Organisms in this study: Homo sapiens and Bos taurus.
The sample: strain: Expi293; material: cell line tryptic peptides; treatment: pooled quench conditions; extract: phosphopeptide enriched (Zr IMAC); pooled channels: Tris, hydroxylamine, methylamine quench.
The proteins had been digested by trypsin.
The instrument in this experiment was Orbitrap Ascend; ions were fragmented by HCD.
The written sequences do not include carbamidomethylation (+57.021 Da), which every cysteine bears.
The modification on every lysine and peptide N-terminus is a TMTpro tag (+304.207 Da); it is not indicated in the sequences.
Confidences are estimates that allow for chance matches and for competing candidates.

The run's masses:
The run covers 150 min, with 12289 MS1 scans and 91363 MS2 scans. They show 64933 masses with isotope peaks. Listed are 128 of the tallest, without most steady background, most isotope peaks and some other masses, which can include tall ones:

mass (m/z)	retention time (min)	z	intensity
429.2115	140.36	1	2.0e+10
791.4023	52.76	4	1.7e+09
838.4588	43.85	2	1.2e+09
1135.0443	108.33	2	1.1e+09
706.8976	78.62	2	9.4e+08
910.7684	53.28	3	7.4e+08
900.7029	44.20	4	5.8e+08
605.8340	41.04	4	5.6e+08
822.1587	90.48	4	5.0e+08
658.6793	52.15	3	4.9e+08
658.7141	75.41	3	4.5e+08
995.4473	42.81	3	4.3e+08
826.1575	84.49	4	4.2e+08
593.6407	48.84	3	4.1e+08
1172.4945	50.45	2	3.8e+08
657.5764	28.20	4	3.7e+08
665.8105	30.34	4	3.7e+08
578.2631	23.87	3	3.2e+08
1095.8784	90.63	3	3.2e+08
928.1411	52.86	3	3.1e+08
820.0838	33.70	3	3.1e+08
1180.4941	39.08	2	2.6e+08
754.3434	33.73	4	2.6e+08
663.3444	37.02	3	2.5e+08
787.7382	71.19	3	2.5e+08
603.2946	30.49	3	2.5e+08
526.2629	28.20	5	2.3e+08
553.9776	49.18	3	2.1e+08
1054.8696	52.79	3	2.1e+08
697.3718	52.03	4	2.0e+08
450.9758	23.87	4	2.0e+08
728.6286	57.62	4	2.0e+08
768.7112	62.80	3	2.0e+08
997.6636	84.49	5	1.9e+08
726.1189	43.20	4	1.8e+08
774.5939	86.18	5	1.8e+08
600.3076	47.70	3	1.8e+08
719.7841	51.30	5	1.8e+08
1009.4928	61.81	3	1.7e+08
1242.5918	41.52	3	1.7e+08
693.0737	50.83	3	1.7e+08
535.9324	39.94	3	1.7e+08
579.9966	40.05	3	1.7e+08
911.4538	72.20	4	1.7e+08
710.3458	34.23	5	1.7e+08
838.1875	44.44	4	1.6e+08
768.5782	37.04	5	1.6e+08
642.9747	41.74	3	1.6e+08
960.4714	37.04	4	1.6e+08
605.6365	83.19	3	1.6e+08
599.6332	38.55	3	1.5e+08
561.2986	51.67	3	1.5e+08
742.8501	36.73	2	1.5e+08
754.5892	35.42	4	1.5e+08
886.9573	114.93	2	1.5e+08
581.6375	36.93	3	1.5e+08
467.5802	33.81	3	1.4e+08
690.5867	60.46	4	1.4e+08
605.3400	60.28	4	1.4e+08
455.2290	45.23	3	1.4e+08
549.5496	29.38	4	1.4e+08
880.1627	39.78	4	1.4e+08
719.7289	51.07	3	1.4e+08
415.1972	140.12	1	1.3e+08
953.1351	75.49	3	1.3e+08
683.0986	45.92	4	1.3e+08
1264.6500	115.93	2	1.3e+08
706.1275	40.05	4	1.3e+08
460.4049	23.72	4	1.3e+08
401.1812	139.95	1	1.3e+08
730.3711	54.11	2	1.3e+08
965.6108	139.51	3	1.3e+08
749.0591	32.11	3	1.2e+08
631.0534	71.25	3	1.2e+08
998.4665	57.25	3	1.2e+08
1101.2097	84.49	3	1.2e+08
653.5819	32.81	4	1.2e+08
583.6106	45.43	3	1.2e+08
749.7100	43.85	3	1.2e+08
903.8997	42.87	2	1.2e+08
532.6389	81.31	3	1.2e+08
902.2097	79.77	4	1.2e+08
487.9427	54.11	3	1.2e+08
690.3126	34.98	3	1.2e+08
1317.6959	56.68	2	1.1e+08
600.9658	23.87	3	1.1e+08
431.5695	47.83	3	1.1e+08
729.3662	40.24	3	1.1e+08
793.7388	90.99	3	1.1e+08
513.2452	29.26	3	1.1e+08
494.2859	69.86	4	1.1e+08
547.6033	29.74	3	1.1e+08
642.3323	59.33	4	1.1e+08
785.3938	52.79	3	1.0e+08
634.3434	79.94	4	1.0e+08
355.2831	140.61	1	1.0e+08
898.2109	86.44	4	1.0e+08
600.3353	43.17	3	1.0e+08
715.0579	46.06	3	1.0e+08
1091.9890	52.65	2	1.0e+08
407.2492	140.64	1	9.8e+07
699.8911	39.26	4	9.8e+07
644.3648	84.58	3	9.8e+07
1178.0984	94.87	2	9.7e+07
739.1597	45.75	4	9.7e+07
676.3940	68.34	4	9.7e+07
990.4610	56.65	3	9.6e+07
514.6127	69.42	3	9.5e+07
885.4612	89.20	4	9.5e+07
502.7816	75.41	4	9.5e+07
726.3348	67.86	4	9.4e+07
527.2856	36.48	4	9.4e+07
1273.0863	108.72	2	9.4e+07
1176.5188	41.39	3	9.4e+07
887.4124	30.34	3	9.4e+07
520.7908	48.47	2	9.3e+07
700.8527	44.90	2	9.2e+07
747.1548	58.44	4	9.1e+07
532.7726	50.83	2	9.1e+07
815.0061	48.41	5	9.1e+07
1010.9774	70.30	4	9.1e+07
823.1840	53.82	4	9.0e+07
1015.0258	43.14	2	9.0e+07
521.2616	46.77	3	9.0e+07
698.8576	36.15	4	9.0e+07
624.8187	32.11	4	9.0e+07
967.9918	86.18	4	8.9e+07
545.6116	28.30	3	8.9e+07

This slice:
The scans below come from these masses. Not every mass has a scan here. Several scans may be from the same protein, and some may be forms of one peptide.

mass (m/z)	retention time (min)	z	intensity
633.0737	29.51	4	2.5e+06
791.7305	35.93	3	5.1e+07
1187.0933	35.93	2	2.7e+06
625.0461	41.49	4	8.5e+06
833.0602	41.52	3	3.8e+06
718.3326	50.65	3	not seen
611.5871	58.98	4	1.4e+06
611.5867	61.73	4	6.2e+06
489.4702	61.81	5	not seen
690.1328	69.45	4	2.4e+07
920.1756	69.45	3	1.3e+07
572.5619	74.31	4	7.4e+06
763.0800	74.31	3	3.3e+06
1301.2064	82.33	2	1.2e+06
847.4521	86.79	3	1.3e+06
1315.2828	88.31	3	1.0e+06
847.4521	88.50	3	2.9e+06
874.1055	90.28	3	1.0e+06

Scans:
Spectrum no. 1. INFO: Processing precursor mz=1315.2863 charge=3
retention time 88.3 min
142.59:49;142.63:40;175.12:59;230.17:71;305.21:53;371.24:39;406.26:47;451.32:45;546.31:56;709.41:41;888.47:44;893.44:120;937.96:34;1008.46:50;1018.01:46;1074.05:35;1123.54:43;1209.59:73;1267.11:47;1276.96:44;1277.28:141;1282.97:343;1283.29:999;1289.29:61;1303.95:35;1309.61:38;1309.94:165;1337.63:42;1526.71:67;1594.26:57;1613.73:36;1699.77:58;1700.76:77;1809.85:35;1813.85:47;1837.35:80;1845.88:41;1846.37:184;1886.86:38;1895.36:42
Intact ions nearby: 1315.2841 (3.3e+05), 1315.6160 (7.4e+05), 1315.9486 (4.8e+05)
Identified fragments: y1 at 175.12 | tag ion at 305.21 | y3 at 371.24 | b1 at 406.26 | b3-H3PO4 at 546.31 | b8-H3PO4 2+ at 709.41 | b11-H3PO4 2+ at 888.47 | y8 at 893.44 | y9 at 1008.46 | b14-H3PO4 2+ at 1074.05 | p-NH3 3+ at 1309.61 | p-NH3 3+ M+1 at 1309.94 | y12 at 1337.63 | y16 at 1699.77 | y16 M+1 at 1700.76
Proposed peptide: TAS[Phospho]NPKVENEDEELSSSTESIDNSFSSPVR, probability 0.90
Protein: Phosphatidylinositol 4-kinase beta (PI4KB, Q9UBF8)

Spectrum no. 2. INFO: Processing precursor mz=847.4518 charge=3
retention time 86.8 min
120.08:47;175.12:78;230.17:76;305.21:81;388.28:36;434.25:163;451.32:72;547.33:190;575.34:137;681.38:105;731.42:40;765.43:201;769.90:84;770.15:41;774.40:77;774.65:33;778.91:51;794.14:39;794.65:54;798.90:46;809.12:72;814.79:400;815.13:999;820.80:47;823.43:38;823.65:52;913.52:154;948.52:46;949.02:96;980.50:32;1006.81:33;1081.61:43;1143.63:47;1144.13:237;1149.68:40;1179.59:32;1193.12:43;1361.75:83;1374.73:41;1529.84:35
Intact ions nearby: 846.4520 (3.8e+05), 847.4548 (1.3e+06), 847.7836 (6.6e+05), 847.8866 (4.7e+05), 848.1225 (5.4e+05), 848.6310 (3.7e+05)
Identified fragments: y1 at 175.12 | tag ion at 305.21 | b1 at 434.25 | b2 at 547.33 | y8 2+ at 575.34 | y10 2+ at 681.38 | b4 at 731.42 | y12 2+ at 765.43 | p-H3PO4 3+ at 814.79 | p-H3PO4 3+ M+1 at 815.13 | b6-H3PO4 at 913.52 | y16-H3PO4 2+ at 948.52 | y16-H3PO4 2+ M+1 at 949.02 | b8-H3PO4 at 1081.61 | y8 at 1149.68 | b8 at 1179.59 | y10 at 1361.75 | y12 at 1529.84
Proposed peptide: ELPSLS[Phospho]PAPDTGLSPSKR, probability 0.90
Protein: Phosphatidylinositol 4-kinase beta (PI4KB, Q9UBF8)

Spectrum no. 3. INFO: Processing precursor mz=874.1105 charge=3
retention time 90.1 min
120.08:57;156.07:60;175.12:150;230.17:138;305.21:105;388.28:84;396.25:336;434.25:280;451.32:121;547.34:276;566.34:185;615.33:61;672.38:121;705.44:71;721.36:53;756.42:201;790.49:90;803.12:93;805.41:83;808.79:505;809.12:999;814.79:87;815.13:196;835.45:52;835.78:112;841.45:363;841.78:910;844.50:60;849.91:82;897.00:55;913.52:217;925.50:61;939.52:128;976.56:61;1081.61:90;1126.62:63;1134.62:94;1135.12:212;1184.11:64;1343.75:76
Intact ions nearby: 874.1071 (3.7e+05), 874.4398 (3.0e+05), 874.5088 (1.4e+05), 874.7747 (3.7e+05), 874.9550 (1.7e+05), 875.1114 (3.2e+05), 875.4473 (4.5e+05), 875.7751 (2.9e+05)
Compared with scan 2, this peptide measures about 79.98 Da heavier. The peaks in common include that scan's b1, b2 and y1. Moved by the same mass, divided by the ion's charge: that scan's y8 2+ to 615.33, y10 2+ to 721.36, y12 2+ to 805.41.
Identified fragments: y1 at 175.12 | tag ion at 305.21 | y4 2+ at 396.25 | b1 at 434.25 | b2 at 547.34 | y8-H3PO4 2+ at 566.34 | y8 2+ at 615.33 | y10-H3PO4 2+ at 672.38 | y10 2+ at 721.36 | y12-H3PO4 2+ at 756.42 | y12 2+ at 805.41 | p-H3PO4 3+ at 841.45 | p-H3PO4 3+ M+1 at 841.78 | b5 at 844.50 | b6-H3PO4 at 913.52 | b8-H3PO4 at 1081.61 | y10-H3PO4 at 1343.75
Proposed peptide: ELPSLS[Phospho]PAPDTGLS[Phospho]PSKR, probability 0.75; alternatively ELPSLS[Phospho]PAPDT[Phospho]GLSPSKR, probability 0.10; alternatively another sequence or form, probability 0.15
The site of the modification is ambiguous.
Protein: Phosphatidylinositol 4-kinase beta (PI4KB, Q9UBF8)

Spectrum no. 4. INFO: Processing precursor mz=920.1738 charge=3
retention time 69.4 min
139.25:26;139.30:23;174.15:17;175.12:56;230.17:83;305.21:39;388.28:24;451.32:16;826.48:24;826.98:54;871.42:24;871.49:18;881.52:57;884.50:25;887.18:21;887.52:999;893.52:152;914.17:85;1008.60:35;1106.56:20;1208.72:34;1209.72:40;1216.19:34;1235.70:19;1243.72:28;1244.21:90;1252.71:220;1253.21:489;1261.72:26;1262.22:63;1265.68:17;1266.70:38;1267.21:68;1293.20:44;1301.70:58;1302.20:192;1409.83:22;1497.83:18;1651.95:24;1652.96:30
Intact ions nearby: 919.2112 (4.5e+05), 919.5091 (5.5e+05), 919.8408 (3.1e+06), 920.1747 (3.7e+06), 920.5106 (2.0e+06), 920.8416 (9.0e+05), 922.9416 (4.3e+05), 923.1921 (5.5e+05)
Identified fragments: y1 at 175.12 | tag ion at 305.21 | y13 2+ at 826.48 | y13 2+ M+1 at 826.98 | p-H3PO4 3+ at 887.18 | p-H3PO4 3+ M+1 at 887.52 | p-NH3 3+ at 914.17 | y6 at 1008.60 | b4 at 1106.56 | y8 at 1208.72 | y8 M+1 at 1209.72 | y13 at 1651.95 | y13 M+1 at 1652.96
Proposed peptide: S[Phospho]KSDATASISLSSNLKR picked at isotope +1, probability 0.30; alternatively SKS[Phospho]DATASISLSSNLKR picked at isotope +1, probability 0.30; alternatively another sequence or form, probability 0.40
The site of the modification is ambiguous.
Protein: Phosphatidylinositol 4-kinase beta (PI4KB, Q9UBF8), if the peptide is right

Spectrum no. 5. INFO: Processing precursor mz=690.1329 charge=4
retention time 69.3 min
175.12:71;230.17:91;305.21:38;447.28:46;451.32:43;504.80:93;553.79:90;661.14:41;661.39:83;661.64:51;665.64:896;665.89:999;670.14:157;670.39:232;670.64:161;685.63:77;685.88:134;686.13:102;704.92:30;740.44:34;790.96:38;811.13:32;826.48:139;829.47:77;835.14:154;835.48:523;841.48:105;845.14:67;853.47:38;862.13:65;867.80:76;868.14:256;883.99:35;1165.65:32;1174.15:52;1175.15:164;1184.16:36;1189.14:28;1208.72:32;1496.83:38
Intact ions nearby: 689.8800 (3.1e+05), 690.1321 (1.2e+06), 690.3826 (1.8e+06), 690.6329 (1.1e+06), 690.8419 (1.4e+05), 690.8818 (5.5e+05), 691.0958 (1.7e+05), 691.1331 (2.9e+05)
Identified fragments: y1 at 175.12 | tag ion at 305.21 | b3-H3PO4 2+ at 447.28 | b4-H3PO4 2+ at 504.80 | b4 2+ at 553.79 | p-H3PO4 4+ at 665.64 | p-H3PO4 4+ M+1 at 665.89 | p-H2O 4+ at 685.63 | p-NH3 4+ at 685.88 | p-NH3 4+ M+1 at 686.13 | y10 2+ at 704.92 | y11 2+ at 740.44 | y12 2+ at 790.96 | y13 2+ at 826.48 | y14 2+ at 883.99 | y8 at 1208.72
Proposed peptide: S[Phospho]KSDATASISLSSNLKR, probability 0.50; alternatively SKS[Phospho]DATASISLSSNLKR, probability 0.40
The site of the modification is ambiguous.
Protein: Phosphatidylinositol 4-kinase beta (PI4KB, Q9UBF8)

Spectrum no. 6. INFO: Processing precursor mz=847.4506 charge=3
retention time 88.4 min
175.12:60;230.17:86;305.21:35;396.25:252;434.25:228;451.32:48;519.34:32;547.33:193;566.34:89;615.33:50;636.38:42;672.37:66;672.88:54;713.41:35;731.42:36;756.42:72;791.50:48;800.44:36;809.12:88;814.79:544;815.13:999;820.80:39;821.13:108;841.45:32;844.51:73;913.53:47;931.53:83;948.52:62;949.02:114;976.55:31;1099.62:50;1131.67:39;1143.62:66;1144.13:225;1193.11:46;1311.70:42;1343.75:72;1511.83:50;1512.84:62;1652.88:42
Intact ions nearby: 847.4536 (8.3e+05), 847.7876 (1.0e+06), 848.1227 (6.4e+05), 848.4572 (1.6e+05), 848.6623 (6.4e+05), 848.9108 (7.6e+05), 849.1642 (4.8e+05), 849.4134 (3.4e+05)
The same precursor as scan 2, but 2 min later. A modification may sit on another residue here, which would move the fragments between the two sites. Recurring here: scan 2's b1, b2, b4 and y1.
Identified fragments: y1 at 175.12 | tag ion at 305.21 | y4 2+ at 396.25 | b1 at 434.25 | a2 at 519.34 | b2 at 547.33 | y8-H3PO4 2+ at 566.34 | y8 2+ at 615.33 | y10-H3PO4 2+ at 672.37 | b4-H2O at 713.41 | b4 at 731.42 | y12-H3PO4 2+ at 756.42 | y4 at 791.50 | p-H3PO4 3+ at 814.79 | p-H3PO4 3+ M+1 at 815.13 | p-H2O 3+ at 841.45 | b5 at 844.51 | b6-H2O at 913.53 | b6 at 931.53 | y16-H3PO4 2+ at 948.52 | y16-H3PO4 2+ M+1 at 949.02 | b8 at 1099.62 | y8-H3PO4 at 1131.67 | b10 at 1311.70 | y10-H3PO4 at 1343.75 | y12-H3PO4 at 1511.83 | y12-H3PO4 M+1 at 1512.84
Proposed peptide: ELPSLSPAPDTGLS[Phospho]PSKR, probability 0.95
Protein: Phosphatidylinositol 4-kinase beta (PI4KB, Q9UBF8)

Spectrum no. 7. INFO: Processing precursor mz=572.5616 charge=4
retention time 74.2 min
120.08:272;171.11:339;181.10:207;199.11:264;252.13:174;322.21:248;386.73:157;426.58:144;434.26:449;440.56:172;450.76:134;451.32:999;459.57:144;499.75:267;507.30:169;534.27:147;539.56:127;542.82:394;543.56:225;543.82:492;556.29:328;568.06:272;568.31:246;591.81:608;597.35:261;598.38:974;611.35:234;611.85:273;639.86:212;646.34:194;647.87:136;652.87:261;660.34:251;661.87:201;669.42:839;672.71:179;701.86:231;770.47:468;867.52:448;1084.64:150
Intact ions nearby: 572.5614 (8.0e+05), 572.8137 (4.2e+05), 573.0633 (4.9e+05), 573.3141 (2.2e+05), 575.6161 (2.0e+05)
Identified fragments: immonium F at 120.08 | internal-TP-CO at 171.11 | internal-TP-H2O at 181.10 | internal-TP at 199.11 | b3-H3PO4 2+ at 322.21 | b4-H3PO4 2+ at 386.73 | y5 2+ at 434.26 | b8 3+ at 440.56 | b5-H3PO4 2+ at 450.76 | y1 at 451.32 | b5 2+ at 499.75 | b6-H3PO4 2+ at 507.30 | b7-H3PO4 2+ at 542.82 | b6 2+ at 556.29 | p-H2O 4+ at 568.06 | p-NH3 4+ at 568.31 | b7 2+ at 591.81 | y2 at 598.38 | b8-H3PO4 2+ at 611.35 | b8-H3PO4 2+ M+1 at 611.85 | b8 2+ at 660.34 | b9-H3PO4 2+ at 661.87 | y3 at 669.42 | b9-H2O 2+ at 701.86 | y4 at 770.47 | y5 at 867.52 | b7-H3PO4 at 1084.64
Proposed peptide: RLS[Phospho]EQLAHTPTAFK, probability 0.99
Protein: Phosphatidylinositol 4-kinase beta (PI4KB, Q9UBF8)

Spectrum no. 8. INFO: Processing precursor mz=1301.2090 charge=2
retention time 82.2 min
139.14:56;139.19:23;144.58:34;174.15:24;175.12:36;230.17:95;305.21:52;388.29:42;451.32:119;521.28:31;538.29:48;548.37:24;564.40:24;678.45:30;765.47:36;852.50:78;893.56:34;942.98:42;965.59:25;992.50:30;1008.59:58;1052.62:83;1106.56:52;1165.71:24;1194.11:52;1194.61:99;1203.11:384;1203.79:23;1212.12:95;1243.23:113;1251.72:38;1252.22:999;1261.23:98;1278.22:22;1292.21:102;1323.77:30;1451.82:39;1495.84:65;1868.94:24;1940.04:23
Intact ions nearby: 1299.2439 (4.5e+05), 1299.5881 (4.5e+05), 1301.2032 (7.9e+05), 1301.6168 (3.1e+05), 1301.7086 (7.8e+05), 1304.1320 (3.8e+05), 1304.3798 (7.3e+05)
Identified fragments: tag ion at 305.21 | y1 at 451.32 | y2 at 564.40 | y3 at 678.45 | y4 at 765.47 | y5 at 852.50 | b3-H3PO4 at 893.56 | y6 at 965.59 | b4-H3PO4 at 1008.59 | y7 at 1052.62 | b4 at 1106.56 | y8 at 1165.71 | p-H3PO4 2+ at 1252.22 | p-H2O 2+ at 1292.21 | y10 at 1323.77 | b9-H3PO4 at 1451.82 | y12 at 1495.84 | b14-H3PO4 at 1940.04
Proposed peptide: S[Phospho]KSDATASISLSSNLK, probability 0.60; alternatively SKS[Phospho]DATASISLSSNLK, probability 0.40
The site of the modification is ambiguous.
Protein: Phosphatidylinositol 4-kinase beta (PI4KB, Q9UBF8)

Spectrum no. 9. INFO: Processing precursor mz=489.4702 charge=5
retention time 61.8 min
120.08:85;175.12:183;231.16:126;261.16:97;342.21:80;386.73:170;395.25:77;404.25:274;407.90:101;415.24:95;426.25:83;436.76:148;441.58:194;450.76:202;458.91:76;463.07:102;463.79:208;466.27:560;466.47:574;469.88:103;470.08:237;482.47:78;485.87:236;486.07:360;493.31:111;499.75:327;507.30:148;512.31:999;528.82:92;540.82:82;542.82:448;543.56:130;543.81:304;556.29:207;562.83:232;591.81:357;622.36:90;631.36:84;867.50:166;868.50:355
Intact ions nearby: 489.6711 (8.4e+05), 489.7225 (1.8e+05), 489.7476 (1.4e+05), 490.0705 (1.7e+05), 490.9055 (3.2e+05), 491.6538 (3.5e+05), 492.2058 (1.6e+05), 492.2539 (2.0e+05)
Relative to scan 7, this peptide measures about 156.10 Da heavier. The peaks in common include scan 7's b5 2+, b6 2+ and b7 2+. Moved by the same mass, divided by the ion's charge: scan 7's y5 2+ to 512.31 (y6 2+ here).
Identified fragments: immonium F at 120.08 | y1 at 175.12 | b1 2+ at 231.16 | b4-H3PO4 2+ at 386.73 | b5-H3PO4 2+ at 450.76 | y5 2+ at 463.79 | p-H3PO4 5+ at 469.88 | p-H3PO4 5+ M+1 at 470.08 | p-H2O 5+ at 485.87 | p-NH3 5+ at 486.07 | b5 2+ at 499.75 | b6-H3PO4 2+ at 507.30 | y6 2+ at 512.31 | b7-H3PO4 2+ at 542.82 | b6 2+ at 556.29 | y7 2+ at 562.83 | b7 2+ at 591.81 | y8-H2O 2+ at 622.36 | y8 2+ at 631.36
Proposed peptide: RLS[Phospho]EQLAHTPTAFKR, probability 0.99
Protein: Phosphatidylinositol 4-kinase beta (PI4KB, Q9UBF8)

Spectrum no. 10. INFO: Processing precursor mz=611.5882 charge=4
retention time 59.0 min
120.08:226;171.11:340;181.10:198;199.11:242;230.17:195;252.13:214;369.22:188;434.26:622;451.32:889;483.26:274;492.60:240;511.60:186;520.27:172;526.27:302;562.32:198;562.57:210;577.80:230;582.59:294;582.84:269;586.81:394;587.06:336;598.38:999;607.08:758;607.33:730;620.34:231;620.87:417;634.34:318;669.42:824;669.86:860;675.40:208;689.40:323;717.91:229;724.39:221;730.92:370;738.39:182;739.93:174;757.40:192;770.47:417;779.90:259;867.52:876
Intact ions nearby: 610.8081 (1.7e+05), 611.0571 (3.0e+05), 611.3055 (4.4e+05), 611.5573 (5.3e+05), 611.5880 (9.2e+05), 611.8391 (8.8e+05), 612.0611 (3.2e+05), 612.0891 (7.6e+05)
Against scan 7, this peptide measures about 156.11 Da heavier. Shared peaks include that scan's y1, y2, y3, y4, y5 and y5 2+. Moved by the same mass, divided by the ion's charge: scan 7's b5 2+ to 577.80 (b6 2+ here), b6 2+ to 634.34 (b7 2+ here), b7 2+ to 669.86 (b8 2+ here), b8 2+ to 738.39 (b9 2+ here), b8 3+ to 492.60 (b9 3+ here).
Identified fragments: immonium F at 120.08 | internal-TP-CO at 171.11 | internal-TP-H2O at 181.10 | internal-TP at 199.11 | y5 2+ at 434.26 | y1 at 451.32 | b9 3+ at 492.60 | b10 3+ at 526.27 | b6 2+ at 577.80 | y2 at 598.38 | p-H2O 4+ at 607.08 | p-NH3 4+ at 607.33 | b8-H3PO4 2+ at 620.87 | b7 2+ at 634.34 | y3 at 669.42 | b8 2+ at 669.86 | b9-H3PO4 2+ at 689.40 | b9 2+ at 738.39 | b10-H3PO4 2+ at 739.93 | y4 at 770.47 | b10-H2O 2+ at 779.90 | y5 at 867.52
Proposed peptide: RRLS[Phospho]EQLAHTPTAFK, probability 0.99
Protein: Phosphatidylinositol 4-kinase beta (PI4KB, Q9UBF8)

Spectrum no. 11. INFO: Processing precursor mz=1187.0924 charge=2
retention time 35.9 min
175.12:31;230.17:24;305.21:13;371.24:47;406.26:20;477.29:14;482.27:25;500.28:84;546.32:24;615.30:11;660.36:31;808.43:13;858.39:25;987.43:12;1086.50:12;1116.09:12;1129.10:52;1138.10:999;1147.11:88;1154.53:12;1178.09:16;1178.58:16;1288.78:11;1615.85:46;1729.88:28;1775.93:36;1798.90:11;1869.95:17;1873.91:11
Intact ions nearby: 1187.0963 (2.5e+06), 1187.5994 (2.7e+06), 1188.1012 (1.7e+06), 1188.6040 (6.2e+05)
Identified fragments: y1 at 175.12 | tag ion at 305.21 | y3 at 371.24 | b1 at 406.26 | b2 at 477.29 | y4-H2O at 482.27 | y4 at 500.28 | b3-H3PO4 at 546.32 | y5 at 615.30 | b4-H3PO4 at 660.36 | y11 2+ at 808.43 | y7 at 858.39 | y8 at 987.43 | y9 at 1086.50 | p-H3PO4 2+ at 1138.10 | p-H2O 2+ at 1178.09 | p-NH3 2+ at 1178.58 | b7-H3PO4 at 1288.78 | y11 at 1615.85 | y12 at 1729.88 | b11-H3PO4 at 1775.93 | y13-H3PO4 at 1798.90 | y14-H3PO4 at 1869.95 | b11 at 1873.91
Proposed peptide: TAS[Phospho]NPKVENEDEPVR, probability 0.99
Protein: a variant or close relative of Phosphatidylinositol 4-kinase beta (PI4KB, Q9UBF8)

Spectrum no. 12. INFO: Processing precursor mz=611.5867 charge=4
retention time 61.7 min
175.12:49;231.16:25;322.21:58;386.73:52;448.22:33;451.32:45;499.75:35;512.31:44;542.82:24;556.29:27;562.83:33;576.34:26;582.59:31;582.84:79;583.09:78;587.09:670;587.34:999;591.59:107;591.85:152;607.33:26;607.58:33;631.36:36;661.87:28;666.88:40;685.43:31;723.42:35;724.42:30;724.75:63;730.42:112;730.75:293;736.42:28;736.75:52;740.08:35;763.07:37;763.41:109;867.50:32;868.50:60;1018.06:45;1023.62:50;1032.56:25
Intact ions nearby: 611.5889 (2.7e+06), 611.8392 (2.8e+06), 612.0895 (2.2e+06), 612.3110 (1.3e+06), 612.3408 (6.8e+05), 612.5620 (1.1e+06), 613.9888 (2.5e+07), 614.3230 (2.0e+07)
The same neutral mass as scan 9, at another charge and at about the same time. Recurring here: that scan's b1 2+, b5 2+, b6 2+, y1, y6 2+, y7 2+ and y8 2+.
Identified fragments: y1 at 175.12 | b1 2+ at 231.16 | b3-H3PO4 2+ at 322.21 | b4-H3PO4 2+ at 386.73 | b5 2+ at 499.75 | y6 2+ at 512.31 | b7-H3PO4 2+ at 542.82 | b6 2+ at 556.29 | y7 2+ at 562.83 | p-H3PO4 4+ at 587.09 | p-H3PO4 4+ M+1 at 587.34 | p-NH3 4+ at 607.33 | p-NH3 4+ M+1 at 607.58 | y8 2+ at 631.36 | b9-H3PO4 2+ at 661.87 | y9 2+ at 666.88 | y10 2+ at 723.42 | y6 at 1023.62
Proposed peptide: RLS[Phospho]EQLAHTPTAFKR, probability 0.99
Protein: Phosphatidylinositol 4-kinase beta (PI4KB, Q9UBF8)

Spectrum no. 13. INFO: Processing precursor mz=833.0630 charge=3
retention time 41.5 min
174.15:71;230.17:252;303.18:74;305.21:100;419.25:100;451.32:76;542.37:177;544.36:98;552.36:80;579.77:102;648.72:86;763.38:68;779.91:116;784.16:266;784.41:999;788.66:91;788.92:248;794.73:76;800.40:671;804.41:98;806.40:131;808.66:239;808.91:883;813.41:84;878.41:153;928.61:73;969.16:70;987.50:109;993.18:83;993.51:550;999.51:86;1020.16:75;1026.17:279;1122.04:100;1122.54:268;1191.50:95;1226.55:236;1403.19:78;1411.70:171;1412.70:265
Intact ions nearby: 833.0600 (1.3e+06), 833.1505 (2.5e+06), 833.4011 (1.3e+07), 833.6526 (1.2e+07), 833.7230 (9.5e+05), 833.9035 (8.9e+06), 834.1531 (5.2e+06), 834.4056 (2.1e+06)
Identified fragments: y2 at 303.18 | tag ion at 305.21 | b7 2+ at 579.77 | p-H3PO4 3+ at 800.40 | b12-H3PO4 2+ at 808.91 | y10 at 1226.55
Proposed peptide: S[Phospho]TRSVENLPECGITHEQR, probability 0.30; alternatively STRS[Phospho]VENLPECGITHEQR, probability 0.20; alternatively ST[Phospho]RSVENLPECGITHEQR, probability 0.10; alternatively another sequence or form, probability 0.40
The site of the modification is ambiguous.
Protein: Phosphatidylinositol 4-kinase beta (PI4KB, Q9UBF8), if the peptide is right

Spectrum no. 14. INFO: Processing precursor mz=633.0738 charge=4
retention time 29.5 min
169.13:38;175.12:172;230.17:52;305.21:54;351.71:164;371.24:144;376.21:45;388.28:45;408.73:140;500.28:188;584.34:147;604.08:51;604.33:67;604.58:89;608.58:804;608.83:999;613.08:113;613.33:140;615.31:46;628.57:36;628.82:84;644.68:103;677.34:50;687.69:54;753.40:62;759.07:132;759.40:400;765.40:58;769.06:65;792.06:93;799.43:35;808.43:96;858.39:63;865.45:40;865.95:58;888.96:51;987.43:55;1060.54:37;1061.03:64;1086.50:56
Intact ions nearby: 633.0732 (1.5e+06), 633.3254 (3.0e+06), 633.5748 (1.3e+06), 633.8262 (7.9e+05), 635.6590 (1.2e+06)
Compared with scan 11, the neutral mass is about 156.10 Da heavier. The peaks in common include scan 11's y1, y3, y4, y5, y7, y8, y9 and y11 2+.
Identified fragments: y1 at 175.12 | tag ion at 305.21 | b4-H3PO4 2+ at 351.71 | y3 at 371.24 | b5-H3PO4 2+ at 408.73 | y4 at 500.28 | p-H3PO4 4+ at 608.58 | p-H3PO4 4+ M+1 at 608.83 | y5 at 615.31 | p-H2O 4+ at 628.57 | p-NH3 4+ at 628.82 | b12 3+ at 677.34 | y11-H2O 2+ at 799.43 | y11 2+ at 808.43 | y7 at 858.39 | y12 2+ at 865.45 | y12 2+ M+1 at 865.95 | y8 at 987.43 | y9 at 1086.50
Proposed peptide: RTAS[Phospho]NPKVENEDEPVR, probability 0.80; alternatively RT[Phospho]ASNPKVENEDEPVR, probability 0.15
The site of the modification is ambiguous.
Protein: a variant or close relative of Phosphatidylinositol 4-kinase beta (PI4KB, Q9UBF8)

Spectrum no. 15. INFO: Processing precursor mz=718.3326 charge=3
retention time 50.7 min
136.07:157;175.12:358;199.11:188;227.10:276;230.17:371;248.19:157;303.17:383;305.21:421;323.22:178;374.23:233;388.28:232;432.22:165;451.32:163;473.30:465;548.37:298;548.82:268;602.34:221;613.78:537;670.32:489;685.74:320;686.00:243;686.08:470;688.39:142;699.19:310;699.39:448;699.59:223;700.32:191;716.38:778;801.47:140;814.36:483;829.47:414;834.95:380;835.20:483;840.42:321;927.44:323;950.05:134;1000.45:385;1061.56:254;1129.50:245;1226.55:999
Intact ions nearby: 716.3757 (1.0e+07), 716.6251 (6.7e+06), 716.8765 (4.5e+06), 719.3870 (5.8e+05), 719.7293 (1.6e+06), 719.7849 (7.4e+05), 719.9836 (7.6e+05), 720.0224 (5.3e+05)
Identified fragments: y1 at 175.12 | internal-PE-CO at 199.11 | internal-PE at 227.10 | y2 at 303.17 | tag ion at 305.21 | y3 at 432.22 | b2-H3PO4 at 473.30 | b3-H3PO4 at 602.34 | y10 2+ at 613.78 | y5 at 670.32 | b3 at 700.32 | b4-H3PO4 at 716.38 | b4 at 814.36 | b5-H3PO4 at 829.47 | y7 at 840.42 | b5 at 927.44 | y8 at 1000.45 | y9 at 1129.50 | y10 at 1226.55
Proposed peptide: S[Phospho]VENLPECGITHEQR, probability 0.99
Protein: Phosphatidylinositol 4-kinase beta (PI4KB, Q9UBF8)

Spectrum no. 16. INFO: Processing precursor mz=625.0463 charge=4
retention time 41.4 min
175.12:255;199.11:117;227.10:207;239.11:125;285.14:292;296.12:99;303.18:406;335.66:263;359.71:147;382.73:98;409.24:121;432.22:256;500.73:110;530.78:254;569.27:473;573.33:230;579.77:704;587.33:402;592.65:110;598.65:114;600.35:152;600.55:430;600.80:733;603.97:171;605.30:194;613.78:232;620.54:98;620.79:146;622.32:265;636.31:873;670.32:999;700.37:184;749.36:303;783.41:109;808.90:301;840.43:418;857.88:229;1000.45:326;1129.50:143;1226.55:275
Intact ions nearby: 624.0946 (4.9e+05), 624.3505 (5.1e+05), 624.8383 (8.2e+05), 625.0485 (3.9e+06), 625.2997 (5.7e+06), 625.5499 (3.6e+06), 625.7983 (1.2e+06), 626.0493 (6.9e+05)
Relative to scan 15, the neutral mass is about 344.18 Da heavier. Recurring here: scan 15's y2, y3, y5, y7, y8, y9, y10 and y10 2+.
Identified fragments: y1 at 175.12 | internal-PE-CO at 199.11 | internal-PE at 227.10 | internal-TH at 239.11 | y4 2+ at 285.14 | y2 at 303.18 | y5 2+ at 335.66 | b4-H3PO4 2+ at 359.71 | b5-H3PO4 2+ at 409.24 | y3 at 432.22 | y8 2+ at 500.73 | b7-H3PO4 2+ at 530.78 | y4 at 569.27 | b7 2+ at 579.77 | b8-H3PO4 2+ at 587.33 | p-H3PO4 4+ at 600.55 | p-H3PO4 4+ M+1 at 600.80 | y10 2+ at 613.78 | p-H2O 4+ at 620.54 | p-NH3 4+ at 620.79 | b8 2+ at 636.31 | y5 at 670.32 | b10-H3PO4 2+ at 700.37 | b10 2+ at 749.36 | y6 at 783.41 | b12-H3PO4 2+ at 808.90 | y7 at 840.43 | b12 2+ at 857.88 | y8 at 1000.45 | y9 at 1129.50 | y10 at 1226.55
Proposed peptide: S[Phospho]TRSVENLPECGITHEQR, probability 0.50; alternatively STRS[Phospho]VENLPECGITHEQR, probability 0.35; alternatively ST[Phospho]RSVENLPECGITHEQR, probability 0.10
The site of the modification is ambiguous.
Protein: Phosphatidylinositol 4-kinase beta (PI4KB, Q9UBF8)

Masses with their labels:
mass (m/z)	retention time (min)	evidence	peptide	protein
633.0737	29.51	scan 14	RTAS[Phospho]NPKVENEDEPVR (site uncertain)	a variant or close relative of PI4KB
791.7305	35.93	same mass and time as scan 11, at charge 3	TAS[Phospho]NPKVENEDEPVR	a variant or close relative of PI4KB
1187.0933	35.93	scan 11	TAS[Phospho]NPKVENEDEPVR	a variant or close relative of PI4KB
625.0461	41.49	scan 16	S[Phospho]TRSVENLPECGITHEQR (site uncertain)	PI4KB
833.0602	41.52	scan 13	S[Phospho]TRSVENLPECGITHEQR (only a guess)	PI4KB, if the peptide is right
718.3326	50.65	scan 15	S[Phospho]VENLPECGITHEQR	PI4KB
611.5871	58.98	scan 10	RRLS[Phospho]EQLAHTPTAFK	PI4KB
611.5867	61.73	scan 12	RLS[Phospho]EQLAHTPTAFKR	PI4KB
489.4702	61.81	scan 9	RLS[Phospho]EQLAHTPTAFKR	PI4KB
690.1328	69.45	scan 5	S[Phospho]KSDATASISLSSNLKR (site uncertain)	PI4KB
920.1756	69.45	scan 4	S[Phospho]KSDATASISLSSNLKR picked at isotope +1 (only a guess)	PI4KB, if the peptide is right
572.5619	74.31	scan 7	RLS[Phospho]EQLAHTPTAFK	PI4KB
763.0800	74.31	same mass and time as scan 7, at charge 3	RLS[Phospho]EQLAHTPTAFK	PI4KB
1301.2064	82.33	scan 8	S[Phospho]KSDATASISLSSNLK (site uncertain)	PI4KB
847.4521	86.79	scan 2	ELPSLS[Phospho]PAPDTGLSPSKR	PI4KB
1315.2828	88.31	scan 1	TAS[Phospho]NPKVENEDEELSSSTESIDNSFSSPVR	PI4KB
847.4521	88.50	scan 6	ELPSLSPAPDTGLS[Phospho]PSKR	PI4KB
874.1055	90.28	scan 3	ELPSLS[Phospho]PAPDTGLS[Phospho]PSKR (site uncertain)	PI4KB

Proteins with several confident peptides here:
- Scans 1, 2, 3, 5, 6, 7, 8, 9, 10, 11, 12, 14, 15 and 16: 11 peptides of Phosphatidylinositol 4-kinase beta (PI4KB, Q9UBF8) or of its close relatives. Scans 4 and 13 may belong here too.